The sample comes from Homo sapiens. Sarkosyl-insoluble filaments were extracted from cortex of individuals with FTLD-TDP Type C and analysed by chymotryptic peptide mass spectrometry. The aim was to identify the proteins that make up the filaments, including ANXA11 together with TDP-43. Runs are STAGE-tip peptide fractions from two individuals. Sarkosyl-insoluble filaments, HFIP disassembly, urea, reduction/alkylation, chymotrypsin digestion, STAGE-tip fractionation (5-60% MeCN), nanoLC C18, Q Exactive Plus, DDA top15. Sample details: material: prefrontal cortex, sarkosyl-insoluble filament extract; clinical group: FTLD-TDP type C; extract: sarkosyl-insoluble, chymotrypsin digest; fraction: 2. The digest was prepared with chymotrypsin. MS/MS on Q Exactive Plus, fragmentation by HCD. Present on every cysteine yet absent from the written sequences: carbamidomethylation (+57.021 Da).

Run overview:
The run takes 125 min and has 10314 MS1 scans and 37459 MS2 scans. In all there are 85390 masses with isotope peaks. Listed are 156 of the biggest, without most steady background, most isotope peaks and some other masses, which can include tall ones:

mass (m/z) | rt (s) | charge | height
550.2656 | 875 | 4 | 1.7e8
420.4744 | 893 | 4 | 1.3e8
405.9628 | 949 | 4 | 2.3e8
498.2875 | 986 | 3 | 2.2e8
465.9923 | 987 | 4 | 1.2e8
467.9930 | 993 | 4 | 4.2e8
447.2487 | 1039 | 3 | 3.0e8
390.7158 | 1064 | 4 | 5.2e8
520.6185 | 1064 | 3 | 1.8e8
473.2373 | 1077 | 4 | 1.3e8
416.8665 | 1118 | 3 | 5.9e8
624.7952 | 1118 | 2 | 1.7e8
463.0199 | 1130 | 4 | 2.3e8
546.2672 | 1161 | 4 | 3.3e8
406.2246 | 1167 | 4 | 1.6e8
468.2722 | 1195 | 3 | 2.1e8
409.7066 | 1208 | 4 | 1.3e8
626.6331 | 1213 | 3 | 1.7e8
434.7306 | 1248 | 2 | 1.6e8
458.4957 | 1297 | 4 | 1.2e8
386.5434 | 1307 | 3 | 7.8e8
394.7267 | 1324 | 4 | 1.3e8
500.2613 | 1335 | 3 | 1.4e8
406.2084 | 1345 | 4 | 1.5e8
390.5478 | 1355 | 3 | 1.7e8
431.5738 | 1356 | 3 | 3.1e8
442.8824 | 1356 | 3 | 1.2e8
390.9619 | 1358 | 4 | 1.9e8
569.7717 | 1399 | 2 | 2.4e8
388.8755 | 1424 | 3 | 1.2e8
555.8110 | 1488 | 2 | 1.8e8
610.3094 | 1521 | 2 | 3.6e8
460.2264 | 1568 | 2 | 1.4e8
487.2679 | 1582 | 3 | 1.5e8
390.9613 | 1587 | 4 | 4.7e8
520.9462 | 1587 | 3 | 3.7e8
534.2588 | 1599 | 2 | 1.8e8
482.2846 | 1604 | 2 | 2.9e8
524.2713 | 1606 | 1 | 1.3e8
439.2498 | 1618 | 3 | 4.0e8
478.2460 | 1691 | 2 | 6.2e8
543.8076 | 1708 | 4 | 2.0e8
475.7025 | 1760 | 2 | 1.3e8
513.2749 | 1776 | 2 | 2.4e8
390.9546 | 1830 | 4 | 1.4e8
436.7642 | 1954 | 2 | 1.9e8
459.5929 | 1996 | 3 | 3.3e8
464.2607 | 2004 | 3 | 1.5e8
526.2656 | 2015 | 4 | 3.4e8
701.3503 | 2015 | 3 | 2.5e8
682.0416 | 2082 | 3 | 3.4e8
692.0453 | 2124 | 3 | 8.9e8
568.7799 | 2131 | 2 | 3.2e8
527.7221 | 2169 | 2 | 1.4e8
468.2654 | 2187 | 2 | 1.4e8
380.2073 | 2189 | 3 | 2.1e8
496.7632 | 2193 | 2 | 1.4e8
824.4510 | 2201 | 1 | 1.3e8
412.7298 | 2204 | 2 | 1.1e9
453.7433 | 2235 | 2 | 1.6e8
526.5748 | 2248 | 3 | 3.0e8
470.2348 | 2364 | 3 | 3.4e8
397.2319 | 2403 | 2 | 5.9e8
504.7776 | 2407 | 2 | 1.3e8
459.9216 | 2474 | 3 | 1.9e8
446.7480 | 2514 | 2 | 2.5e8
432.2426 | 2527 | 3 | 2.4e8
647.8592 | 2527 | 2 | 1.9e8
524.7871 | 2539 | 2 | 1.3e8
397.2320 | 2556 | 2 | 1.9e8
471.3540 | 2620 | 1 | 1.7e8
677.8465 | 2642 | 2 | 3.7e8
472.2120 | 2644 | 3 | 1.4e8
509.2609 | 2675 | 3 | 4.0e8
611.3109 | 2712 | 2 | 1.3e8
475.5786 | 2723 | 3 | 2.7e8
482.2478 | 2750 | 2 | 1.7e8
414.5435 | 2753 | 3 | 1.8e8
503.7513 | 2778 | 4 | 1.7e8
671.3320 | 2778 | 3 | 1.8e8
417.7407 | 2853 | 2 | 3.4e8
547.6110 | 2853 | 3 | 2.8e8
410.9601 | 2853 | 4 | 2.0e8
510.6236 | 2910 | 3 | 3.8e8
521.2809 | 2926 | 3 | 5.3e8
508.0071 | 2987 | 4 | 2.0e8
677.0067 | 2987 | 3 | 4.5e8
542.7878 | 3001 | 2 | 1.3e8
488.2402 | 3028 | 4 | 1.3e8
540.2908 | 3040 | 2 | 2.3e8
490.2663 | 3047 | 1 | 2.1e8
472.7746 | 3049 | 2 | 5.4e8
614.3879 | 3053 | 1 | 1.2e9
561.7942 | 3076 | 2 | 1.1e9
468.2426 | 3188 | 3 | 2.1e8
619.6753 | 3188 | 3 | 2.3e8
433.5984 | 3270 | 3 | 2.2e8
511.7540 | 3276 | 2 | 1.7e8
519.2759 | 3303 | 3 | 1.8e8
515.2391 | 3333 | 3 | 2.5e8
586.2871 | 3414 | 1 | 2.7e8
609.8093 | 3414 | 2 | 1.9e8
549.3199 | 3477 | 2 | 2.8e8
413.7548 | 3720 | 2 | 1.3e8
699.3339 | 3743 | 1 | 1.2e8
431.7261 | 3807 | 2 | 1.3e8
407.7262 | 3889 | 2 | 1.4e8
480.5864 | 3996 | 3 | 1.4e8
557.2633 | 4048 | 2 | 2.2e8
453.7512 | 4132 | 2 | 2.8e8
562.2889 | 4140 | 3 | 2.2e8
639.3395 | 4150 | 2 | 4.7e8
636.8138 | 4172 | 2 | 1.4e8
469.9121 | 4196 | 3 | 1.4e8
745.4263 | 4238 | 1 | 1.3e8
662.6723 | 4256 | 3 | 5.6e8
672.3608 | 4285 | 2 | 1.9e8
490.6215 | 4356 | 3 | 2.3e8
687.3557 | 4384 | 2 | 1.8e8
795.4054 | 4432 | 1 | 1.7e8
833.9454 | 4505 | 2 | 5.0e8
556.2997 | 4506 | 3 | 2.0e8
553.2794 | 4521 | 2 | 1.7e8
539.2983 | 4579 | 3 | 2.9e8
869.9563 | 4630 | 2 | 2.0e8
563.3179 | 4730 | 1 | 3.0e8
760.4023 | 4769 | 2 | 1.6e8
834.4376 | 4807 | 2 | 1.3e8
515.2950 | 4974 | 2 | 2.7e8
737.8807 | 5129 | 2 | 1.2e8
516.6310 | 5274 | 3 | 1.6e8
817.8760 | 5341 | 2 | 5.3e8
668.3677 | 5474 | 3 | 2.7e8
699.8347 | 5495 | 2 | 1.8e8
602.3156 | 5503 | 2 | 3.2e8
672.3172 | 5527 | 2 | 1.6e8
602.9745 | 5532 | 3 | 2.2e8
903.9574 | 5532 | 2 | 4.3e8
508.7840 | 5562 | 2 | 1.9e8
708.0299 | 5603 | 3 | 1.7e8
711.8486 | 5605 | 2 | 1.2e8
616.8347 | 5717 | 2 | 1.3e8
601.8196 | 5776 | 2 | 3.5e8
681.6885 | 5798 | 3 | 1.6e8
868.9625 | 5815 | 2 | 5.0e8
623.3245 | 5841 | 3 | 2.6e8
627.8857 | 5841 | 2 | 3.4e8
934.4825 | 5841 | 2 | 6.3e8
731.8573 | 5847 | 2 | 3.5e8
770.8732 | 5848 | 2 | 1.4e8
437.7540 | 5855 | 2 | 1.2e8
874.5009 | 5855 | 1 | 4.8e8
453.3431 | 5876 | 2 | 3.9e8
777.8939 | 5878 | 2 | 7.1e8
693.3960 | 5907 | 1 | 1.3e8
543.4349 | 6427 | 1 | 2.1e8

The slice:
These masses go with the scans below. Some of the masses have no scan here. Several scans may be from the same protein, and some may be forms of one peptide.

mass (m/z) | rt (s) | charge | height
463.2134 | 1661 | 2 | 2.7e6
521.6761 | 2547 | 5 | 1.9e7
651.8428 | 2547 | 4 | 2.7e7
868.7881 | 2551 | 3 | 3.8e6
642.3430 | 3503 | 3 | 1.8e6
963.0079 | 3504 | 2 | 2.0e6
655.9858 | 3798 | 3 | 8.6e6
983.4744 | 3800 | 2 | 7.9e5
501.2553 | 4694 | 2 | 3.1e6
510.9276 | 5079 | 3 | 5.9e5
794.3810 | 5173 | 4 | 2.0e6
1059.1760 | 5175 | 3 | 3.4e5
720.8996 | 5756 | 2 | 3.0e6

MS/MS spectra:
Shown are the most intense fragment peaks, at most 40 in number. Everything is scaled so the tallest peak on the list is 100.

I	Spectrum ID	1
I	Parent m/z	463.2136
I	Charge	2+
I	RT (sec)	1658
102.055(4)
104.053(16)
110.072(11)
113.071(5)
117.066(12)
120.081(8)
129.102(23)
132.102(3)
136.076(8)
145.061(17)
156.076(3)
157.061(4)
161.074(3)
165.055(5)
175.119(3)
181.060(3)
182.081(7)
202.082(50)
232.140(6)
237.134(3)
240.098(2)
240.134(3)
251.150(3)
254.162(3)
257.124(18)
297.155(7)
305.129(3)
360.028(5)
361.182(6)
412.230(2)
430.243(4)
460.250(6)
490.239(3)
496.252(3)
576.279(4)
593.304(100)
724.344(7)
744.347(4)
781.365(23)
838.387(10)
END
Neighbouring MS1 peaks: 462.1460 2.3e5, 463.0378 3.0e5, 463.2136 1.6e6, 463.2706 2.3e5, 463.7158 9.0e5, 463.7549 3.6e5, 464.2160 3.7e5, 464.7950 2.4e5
Annotation: 104.053 imm. M | 117.066 a2 | 136.076 imm. Y | 145.061 b2 | 182.081 y1 | 202.082 b3 | 254.162 int. PR | 297.155 y5²⁺ | 412.230 int. PRAS | 496.252 y4 | 576.279 y5-NH3 | 593.304 y5 | 724.344 y6 | 744.347 b8 | 781.365 y7 | 838.387 y8
Proposed sequence: SGGMPRASY
Assignment confidence: firm, 99%
From: Lethal(2) giant larvae protein homolog 1 (LLGL1, Q15334)

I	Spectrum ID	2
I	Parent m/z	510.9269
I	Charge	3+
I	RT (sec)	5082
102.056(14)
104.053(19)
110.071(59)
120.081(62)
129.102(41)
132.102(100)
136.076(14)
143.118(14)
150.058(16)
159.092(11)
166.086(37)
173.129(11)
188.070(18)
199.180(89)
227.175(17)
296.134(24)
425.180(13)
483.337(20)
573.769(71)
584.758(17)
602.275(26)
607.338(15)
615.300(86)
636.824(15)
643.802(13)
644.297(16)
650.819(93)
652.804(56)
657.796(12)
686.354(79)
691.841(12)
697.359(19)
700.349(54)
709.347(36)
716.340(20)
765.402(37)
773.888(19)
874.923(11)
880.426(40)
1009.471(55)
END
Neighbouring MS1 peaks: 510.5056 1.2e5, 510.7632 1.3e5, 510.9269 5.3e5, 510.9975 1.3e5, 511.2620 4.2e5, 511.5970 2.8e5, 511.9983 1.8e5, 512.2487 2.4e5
Annotation: 102.056 imm. E | 110.071 imm. H | 120.081 imm. F | 159.092 imm. W | 199.180 a2 | 227.175 b2 | 296.134 int. TGH | 425.180 int. TGHE | 573.769 y9²⁺ | 602.275 y10²⁺ | 607.338 y4 | 643.802 y11-H2O²⁺ | 644.297 y11-H2O²⁺ iso1 | 652.804 y11²⁺ | 709.347 y12²⁺ | 765.402 y6 | 880.426 y7 | 1009.471 y8
Proposed sequence: LLTGHEDGTVRFW
Assignment confidence: firm, 99%
From: Lethal(2) giant larvae protein homolog 1 (LLGL1, Q15334) (or a close relative)

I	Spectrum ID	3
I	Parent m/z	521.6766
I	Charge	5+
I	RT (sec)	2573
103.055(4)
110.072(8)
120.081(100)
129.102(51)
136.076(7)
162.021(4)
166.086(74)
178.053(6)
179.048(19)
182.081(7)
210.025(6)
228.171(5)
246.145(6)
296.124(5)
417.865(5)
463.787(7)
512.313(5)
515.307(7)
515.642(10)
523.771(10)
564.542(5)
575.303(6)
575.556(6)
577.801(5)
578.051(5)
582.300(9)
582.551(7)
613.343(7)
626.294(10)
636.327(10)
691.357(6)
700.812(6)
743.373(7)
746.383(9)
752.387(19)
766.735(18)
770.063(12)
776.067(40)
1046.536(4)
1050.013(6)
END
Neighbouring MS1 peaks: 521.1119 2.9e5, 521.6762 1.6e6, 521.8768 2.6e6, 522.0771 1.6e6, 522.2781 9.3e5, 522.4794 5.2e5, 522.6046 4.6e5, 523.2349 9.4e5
Annotation: 120.081 imm. F | 166.086 y1 | 228.171 b2 | 463.787 b8²⁺ | 512.313 b9²⁺ | 575.303 y10²⁺ | 613.343 b11²⁺ | 752.387 b20³⁺ | 776.067 b21³⁺
Proposed sequence: VKEAEKKLPSDTEKEDRSPSAIF
Assignment confidence: good, 90%
From: Reticulon-4 (RTN4, Q9NQC3)

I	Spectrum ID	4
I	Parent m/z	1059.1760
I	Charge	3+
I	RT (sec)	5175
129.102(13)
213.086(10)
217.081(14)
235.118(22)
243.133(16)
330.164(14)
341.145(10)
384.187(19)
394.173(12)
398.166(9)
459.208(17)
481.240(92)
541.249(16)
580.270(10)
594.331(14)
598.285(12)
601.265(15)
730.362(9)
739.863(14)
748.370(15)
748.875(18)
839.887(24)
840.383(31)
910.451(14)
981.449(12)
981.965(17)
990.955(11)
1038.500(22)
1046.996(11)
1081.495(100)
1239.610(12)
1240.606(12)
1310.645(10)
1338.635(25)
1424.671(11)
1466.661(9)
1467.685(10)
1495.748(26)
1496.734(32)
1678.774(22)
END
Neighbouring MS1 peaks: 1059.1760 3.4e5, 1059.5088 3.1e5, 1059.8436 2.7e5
Annotation: 213.086 int. PD | 217.081 b2 | 235.118 int. PH | 243.133 int. LE | 330.164 b3 | 341.145 int. APDG | 384.187 y3 | 398.166 int. NAPD | 459.208 b4 | 481.240 y4 | 541.249 y9²⁺ | 594.331 y5 | 601.265 int. PCTEL | 739.863 b14-NH3²⁺ | 748.370 b14²⁺ | 748.875 b14²⁺ iso1 | 839.887 y16²⁺ | 840.383 y16²⁺ iso1 | 910.451 b8 | 981.449 b20-H2O²⁺ | 981.965 b20-NH3²⁺ | 1038.500 b21-NH3²⁺ | 1046.996 b21²⁺ | 1081.495 y9 | 1239.610 b11 | 1240.606 b11 iso1 | 1310.645 b12 | 1338.635 y12 | 1495.748 b14 | 1678.774 y16
Proposed sequence: TDLEVSHKSEIANAPDGAGSLPCTELPHDL via the M+2 peak
Assignment confidence: good, 90%
From: Reticulon-4 (RTN4, Q9NQC3)

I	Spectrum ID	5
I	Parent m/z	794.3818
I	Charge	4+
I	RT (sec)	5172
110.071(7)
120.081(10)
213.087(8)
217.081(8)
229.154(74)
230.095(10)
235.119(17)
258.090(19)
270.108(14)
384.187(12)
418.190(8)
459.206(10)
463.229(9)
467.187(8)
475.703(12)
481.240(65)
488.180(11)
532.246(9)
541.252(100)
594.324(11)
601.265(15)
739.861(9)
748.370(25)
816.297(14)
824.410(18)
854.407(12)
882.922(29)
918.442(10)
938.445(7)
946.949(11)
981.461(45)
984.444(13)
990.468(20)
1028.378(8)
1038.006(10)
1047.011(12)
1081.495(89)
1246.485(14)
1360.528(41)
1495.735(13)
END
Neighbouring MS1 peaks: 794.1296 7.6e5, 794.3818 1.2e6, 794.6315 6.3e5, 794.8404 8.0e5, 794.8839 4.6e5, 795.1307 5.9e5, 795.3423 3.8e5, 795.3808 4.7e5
Annotation: 110.071 imm. H | 213.087 int. PD | 217.081 b2 | 230.095 int. PC-CO | 235.119 int. PH | 258.090 int. PC | 270.108 int. PDG | 384.187 y3 | 459.206 b4 | 463.229 y4-H2O | 481.240 y4 | 488.180 int. PCTE | 532.246 y9-H2O²⁺ | 541.252 y9²⁺ | 594.324 y5 | 601.265 int. PCTEL | 739.861 b14-NH3²⁺ | 748.370 b14²⁺ | 824.410 y7 | 854.407 b16²⁺ | 882.922 b17²⁺ | 918.442 b18²⁺ | 938.445 b19-NH3²⁺ | 946.949 b19²⁺ | 981.461 b20-H2O²⁺ | 984.444 y8 | 990.468 b20²⁺ | 1038.006 b21-H2O²⁺ | 1047.011 b21²⁺ | 1081.495 y9 | 1495.735 b14
Proposed sequence: TDLEVSHKSEIANAPDGAGSLPCTELPHDL via the M+1 peak
Assignment confidence: good, 90%
From: Reticulon-4 (RTN4, Q9NQC3)

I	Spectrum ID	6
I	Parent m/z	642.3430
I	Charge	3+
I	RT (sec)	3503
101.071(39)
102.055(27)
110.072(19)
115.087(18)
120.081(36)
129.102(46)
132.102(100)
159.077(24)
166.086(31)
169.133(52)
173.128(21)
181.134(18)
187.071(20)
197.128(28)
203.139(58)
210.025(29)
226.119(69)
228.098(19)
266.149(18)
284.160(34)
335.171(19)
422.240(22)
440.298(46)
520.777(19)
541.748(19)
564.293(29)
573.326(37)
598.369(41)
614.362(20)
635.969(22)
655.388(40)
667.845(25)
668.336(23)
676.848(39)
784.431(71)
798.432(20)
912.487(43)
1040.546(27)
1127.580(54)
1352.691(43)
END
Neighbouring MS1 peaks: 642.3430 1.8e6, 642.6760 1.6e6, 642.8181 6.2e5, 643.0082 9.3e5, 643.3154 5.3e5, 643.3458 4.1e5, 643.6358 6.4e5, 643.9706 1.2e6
Annotation: 101.071 imm. Q | 102.055 imm. E | 132.102 y1 | 159.077 int. SA | 169.133 int. PV-CO | 187.071 int. GE | 197.128 int. PV | 203.139 y2 | 226.119 int. PQ | 266.149 int. PVS-H2O | 284.160 int. PVS | 422.240 int. PQPV | 440.298 b4 | 520.777 b10²⁺ | 564.293 b11²⁺ | 573.326 y6 | 598.369 b6 | 655.388 b7 | 667.845 b13-H2O²⁺ | 668.336 b13-NH3²⁺ | 676.848 b13²⁺ | 784.431 b8 | 798.432 y8 | 912.487 b9 | 1040.546 b10 | 1127.580 b11 | 1352.691 b13
Proposed sequence: ARIVSAGEQQSPQPVSSAL
Assignment confidence: firm, 99%
From: Lethal(2) giant larvae protein homolog 1 (LLGL1, Q15334)

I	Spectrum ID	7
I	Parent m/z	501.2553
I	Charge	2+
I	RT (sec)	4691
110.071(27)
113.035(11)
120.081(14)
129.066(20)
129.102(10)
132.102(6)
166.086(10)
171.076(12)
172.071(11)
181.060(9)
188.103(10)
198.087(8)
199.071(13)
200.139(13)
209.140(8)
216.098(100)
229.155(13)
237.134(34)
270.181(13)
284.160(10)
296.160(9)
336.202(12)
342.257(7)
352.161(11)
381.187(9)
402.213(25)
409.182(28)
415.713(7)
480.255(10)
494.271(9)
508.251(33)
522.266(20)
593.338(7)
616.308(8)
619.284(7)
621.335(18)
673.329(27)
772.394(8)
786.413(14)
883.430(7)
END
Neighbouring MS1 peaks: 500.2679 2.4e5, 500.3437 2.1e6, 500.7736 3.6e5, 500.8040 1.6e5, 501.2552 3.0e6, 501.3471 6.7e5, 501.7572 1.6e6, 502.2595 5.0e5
Annotation: 110.071 imm. H | 120.081 imm. F | 166.086 y1 | 188.103 a2 | 198.087 b2-H2O | 199.071 b2-NH3 | 209.140 int. VH-CO | 216.098 b2 | 237.134 int. VH | 336.202 int. VHV | 352.161 int. DVH | 402.213 y3 | 409.182 int. GDVH | 616.308 y5 | 673.329 y6 | 786.413 y7 | 883.430 y8-NH3
Proposed sequence: TNLGDVHVF
Assignment confidence: firm, 98%
From: Lethal(2) giant larvae protein homolog 1 (LLGL1, Q15334)

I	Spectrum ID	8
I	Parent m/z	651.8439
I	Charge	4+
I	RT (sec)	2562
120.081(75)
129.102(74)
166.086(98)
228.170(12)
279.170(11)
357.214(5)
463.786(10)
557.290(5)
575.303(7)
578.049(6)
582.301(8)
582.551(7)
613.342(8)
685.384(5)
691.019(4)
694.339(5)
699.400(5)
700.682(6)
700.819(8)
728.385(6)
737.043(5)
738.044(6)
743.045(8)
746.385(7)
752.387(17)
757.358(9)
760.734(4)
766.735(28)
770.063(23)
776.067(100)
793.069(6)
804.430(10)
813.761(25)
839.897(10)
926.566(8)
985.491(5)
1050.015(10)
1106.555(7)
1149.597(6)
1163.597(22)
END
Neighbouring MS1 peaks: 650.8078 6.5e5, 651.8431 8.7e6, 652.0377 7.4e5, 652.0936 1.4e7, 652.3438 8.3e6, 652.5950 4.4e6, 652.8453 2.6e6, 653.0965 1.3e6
Same neutral mass as scan 3, at another charge and at about the same time. Shared peaks include scan 3's b2, b8²⁺, b11²⁺, b20³⁺, b21³⁺, y1 and y10²⁺.
Annotation: 120.081 imm. F | 166.086 y1 | 228.170 b2 | 279.170 y2 | 357.214 b3 | 463.786 b8²⁺ | 557.290 b5 | 575.303 y10²⁺ | 613.342 b11²⁺ | 685.384 b6 | 728.385 b13²⁺ | 752.387 b20³⁺ | 776.067 b21³⁺ | 793.069 y21³⁺ | 813.761 b22³⁺ | 839.897 y15²⁺ | 926.566 b8 | 1149.597 y10 | 1163.597 b21²⁺
Proposed sequence: VKEAEKKLPSDTEKEDRSPSAIF
Assignment confidence: firm, 98%
From: Reticulon-4 (RTN4, Q9NQC3)

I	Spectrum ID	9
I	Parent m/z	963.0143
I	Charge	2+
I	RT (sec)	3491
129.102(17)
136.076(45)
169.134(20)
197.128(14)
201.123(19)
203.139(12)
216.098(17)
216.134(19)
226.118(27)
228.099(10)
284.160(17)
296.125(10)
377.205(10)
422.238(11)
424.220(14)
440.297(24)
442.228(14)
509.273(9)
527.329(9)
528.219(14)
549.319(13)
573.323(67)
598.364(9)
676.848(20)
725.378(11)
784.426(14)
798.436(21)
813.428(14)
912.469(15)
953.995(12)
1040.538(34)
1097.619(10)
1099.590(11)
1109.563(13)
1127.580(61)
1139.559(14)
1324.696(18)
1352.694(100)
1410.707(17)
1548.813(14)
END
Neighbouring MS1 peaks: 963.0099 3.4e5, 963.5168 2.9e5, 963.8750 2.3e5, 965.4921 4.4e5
The same neutral mass as scan 6, in a different charge state and at about the same time. The peaks in common include scan 6's b8, b10, b11, b13, b13²⁺, y2, y6 and y8.
Annotation: 169.134 int. PV-CO | 197.128 int. PV | 203.139 y2 | 216.098 int. QS | 226.118 int. PQ | 284.160 int. PVS | 377.205 y4 | 422.238 int. PQPV | 440.297 b4 | 442.228 int. PVSSA | 509.273 int. PQPVS | 527.329 b5 | 573.323 y6 | 598.364 b6 | 676.848 b13²⁺ | 725.378 b14²⁺ | 784.426 b8 | 798.436 y8 | 953.995 p-H2O²⁺ | 1040.538 b10 | 1099.590 a11 | 1109.563 b11-H2O | 1127.580 b11 | 1324.696 a13 | 1352.694 b13 | 1548.813 b15
Proposed sequence: ARIVSAGEQQSPQPVSSAL
Assignment confidence: good, 90%
From: Lethal(2) giant larvae protein homolog 1 (LLGL1, Q15334)

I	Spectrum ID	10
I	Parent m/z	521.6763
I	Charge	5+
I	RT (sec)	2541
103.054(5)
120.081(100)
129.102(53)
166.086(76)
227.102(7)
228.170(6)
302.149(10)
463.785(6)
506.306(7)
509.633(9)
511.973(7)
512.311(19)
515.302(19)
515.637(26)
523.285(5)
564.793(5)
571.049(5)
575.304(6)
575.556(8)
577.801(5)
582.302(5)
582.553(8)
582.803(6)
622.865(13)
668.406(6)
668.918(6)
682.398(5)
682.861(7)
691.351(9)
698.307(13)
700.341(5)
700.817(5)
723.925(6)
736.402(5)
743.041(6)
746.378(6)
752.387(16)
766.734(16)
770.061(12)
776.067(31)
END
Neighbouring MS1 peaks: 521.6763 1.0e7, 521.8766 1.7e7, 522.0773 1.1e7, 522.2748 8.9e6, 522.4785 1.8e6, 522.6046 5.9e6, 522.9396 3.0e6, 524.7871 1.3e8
The same neutral mass as scan 8, at another charge and at about the same time. The peaks in common include scan 8's b2, b8²⁺, b20³⁺, b21³⁺ and y1.
Annotation: 120.081 imm. F | 166.086 y1 | 228.170 b2 | 463.785 b8²⁺ | 512.311 b9²⁺ | 752.387 b20³⁺ | 776.067 b21³⁺
Proposed sequence: VKEAEKKLPSDTEKEDRSPSAIF
Assignment confidence: good, 90%
From: Reticulon-4 (RTN4, Q9NQC3)

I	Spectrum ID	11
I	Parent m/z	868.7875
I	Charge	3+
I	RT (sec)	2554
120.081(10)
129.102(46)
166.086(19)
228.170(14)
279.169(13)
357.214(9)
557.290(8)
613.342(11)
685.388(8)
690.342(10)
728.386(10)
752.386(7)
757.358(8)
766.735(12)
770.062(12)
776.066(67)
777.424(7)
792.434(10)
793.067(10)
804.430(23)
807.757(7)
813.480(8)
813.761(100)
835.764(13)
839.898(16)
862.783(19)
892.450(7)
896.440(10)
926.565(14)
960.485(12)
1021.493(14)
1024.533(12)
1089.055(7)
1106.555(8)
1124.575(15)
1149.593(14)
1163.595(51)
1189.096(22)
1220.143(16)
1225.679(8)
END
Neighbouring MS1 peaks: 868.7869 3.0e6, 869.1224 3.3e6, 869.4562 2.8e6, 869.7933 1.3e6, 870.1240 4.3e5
The same neutral mass as scan 8, in a different charge state and at about the same time. Recurring here: that scan's b11²⁺, b13²⁺, b21²⁺, y1, y2, y10, y15²⁺ and y21³⁺.
Annotation: 120.081 imm. F | 166.086 y1 | 228.170 b2 | 279.169 y2 | 357.214 b3 | 557.290 b5 | 613.342 b11²⁺ | 685.388 b6 | 690.342 y12²⁺ | 728.386 b13²⁺ | 777.424 y7 | 792.434 b14²⁺ | 793.067 y21³⁺ | 813.480 b7 | 835.764 y22³⁺ | 839.898 y15²⁺ | 862.783 p-H2O³⁺ | 892.450 y8 | 896.440 y16²⁺ | 926.565 b8 | 960.485 y17²⁺ | 1021.493 y9 | 1024.533 y18²⁺ | 1089.055 y19²⁺ | 1124.575 y20²⁺ | 1149.593 y10 | 1163.595 b21²⁺ | 1189.096 y21²⁺ | 1220.143 b22²⁺ | 1225.679 b11
Proposed sequence: VKEAEKKLPSDTEKEDRSPSAIF
Assignment confidence: firm, 99%
From: Reticulon-4 (RTN4, Q9NQC3)

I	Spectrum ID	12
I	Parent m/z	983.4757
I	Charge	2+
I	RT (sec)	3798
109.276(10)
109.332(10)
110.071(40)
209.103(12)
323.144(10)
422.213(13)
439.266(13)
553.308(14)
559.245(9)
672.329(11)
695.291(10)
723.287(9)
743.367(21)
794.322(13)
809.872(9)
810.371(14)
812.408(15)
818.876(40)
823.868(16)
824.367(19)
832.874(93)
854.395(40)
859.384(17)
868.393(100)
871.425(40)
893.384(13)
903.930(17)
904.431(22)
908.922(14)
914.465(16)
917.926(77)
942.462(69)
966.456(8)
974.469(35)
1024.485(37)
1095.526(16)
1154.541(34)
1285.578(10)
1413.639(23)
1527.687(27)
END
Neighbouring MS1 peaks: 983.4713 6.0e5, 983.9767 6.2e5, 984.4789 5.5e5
Annotation: 110.071 imm. H | 209.103 int. HA | 323.144 int. GGHA | 439.266 y4 | 553.308 y6 | 559.245 b5 | 672.329 b6 | 743.367 b7 | 812.408 y8 | 823.868 b16-H2O²⁺ | 824.367 b16-NH3²⁺ | 832.874 b16²⁺ | 854.395 b8-NH3 | 859.384 b17-H2O²⁺ | 868.393 b17²⁺ | 871.425 b8 | 908.922 b18-H2O²⁺ | 914.465 a9 | 917.926 b18²⁺ | 942.462 b9 | 974.469 p-H2O²⁺ | 1024.485 y10 | 1095.526 y11 | 1154.541 b11 | 1285.578 b12 | 1413.639 b13 | 1527.687 b15
Proposed sequence: EASRDLAQAPDMQGGHAVL
Assignment confidence: firm, 99%
From: Lethal(2) giant larvae protein homolog 1 (LLGL1, Q15334)

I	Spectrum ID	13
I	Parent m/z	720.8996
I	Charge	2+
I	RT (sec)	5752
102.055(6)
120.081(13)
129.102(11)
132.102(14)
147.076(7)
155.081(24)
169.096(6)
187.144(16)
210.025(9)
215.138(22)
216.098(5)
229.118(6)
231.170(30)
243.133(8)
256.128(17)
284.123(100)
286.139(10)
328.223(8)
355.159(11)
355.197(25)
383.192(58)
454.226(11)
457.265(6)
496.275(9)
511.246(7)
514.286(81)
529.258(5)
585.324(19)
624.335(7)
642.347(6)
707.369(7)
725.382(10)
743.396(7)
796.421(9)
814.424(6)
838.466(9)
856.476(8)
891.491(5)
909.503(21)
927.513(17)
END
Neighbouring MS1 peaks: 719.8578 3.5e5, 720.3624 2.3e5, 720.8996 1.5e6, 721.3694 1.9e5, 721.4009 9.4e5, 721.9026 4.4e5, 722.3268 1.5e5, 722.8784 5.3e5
Annotation: 102.055 imm. E | 132.102 y1 | 155.081 int. PG | 169.096 int. AP | 187.144 a2 | 215.138 b2 | 229.118 int. EV | 231.170 y2 | 243.133 int. LE | 284.123 int. PGE | 286.139 int. GEV | 328.223 b3 | 355.159 int. APGE | 383.192 int. PGEV | 457.265 b4 | 496.275 b5-H2O | 514.286 b5 | 585.324 y6 | 624.335 b6-H2O | 642.347 b6 | 725.382 b7-H2O | 743.396 b7 | 838.466 b8-H2O | 856.476 b8 | 909.503 b9-H2O | 927.513 b9
Proposed sequence: TLLEGQTLAPGEVL
Assignment confidence: firm, 99%
From: Lethal(2) giant larvae protein homolog 1 (LLGL1, Q15334)

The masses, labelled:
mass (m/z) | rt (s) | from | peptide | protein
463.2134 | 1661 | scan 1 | SGGMPRASY | LLGL1
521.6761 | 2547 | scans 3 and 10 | VKEAEKKLPSDTEKEDRSPSAIF | RTN4
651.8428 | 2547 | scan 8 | VKEAEKKLPSDTEKEDRSPSAIF | RTN4
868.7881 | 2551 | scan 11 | VKEAEKKLPSDTEKEDRSPSAIF | RTN4
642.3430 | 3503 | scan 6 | ARIVSAGEQQSPQPVSSAL | LLGL1
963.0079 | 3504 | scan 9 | ARIVSAGEQQSPQPVSSAL | LLGL1
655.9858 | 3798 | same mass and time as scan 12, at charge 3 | EASRDLAQAPDMQGGHAVL | LLGL1
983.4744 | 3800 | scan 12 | EASRDLAQAPDMQGGHAVL | LLGL1
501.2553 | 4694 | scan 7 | TNLGDVHVF | LLGL1
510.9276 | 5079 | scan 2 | LLTGHEDGTVRFW | LLGL1 (or a close relative)
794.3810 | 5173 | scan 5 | TDLEVSHKSEIANAPDGAGSLPCTELPHDL via the M+1 peak | RTN4
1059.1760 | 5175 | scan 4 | TDLEVSHKSEIANAPDGAGSLPCTELPHDL via the M+2 peak | RTN4
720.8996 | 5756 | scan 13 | TLLEGQTLAPGEVL | LLGL1

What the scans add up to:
- Scans 1, 2, 6, 7, 9, 12 and 13: 6 peptides of Lethal(2) giant larvae protein homolog 1 (LLGL1, Q15334). These scans cover residues 169-182, 309-317, 410-428, 448-460, 808-826 and 882-890 of its 1064 residues. 1 of the peptides could also come from a close relative.
- Scans 3, 4, 5, 8, 10 and 11: 2 peptides of Reticulon-4 (RTN4, Q9NQC3). These scans cover residues 890-919 and 974-996 of its 1192 residues.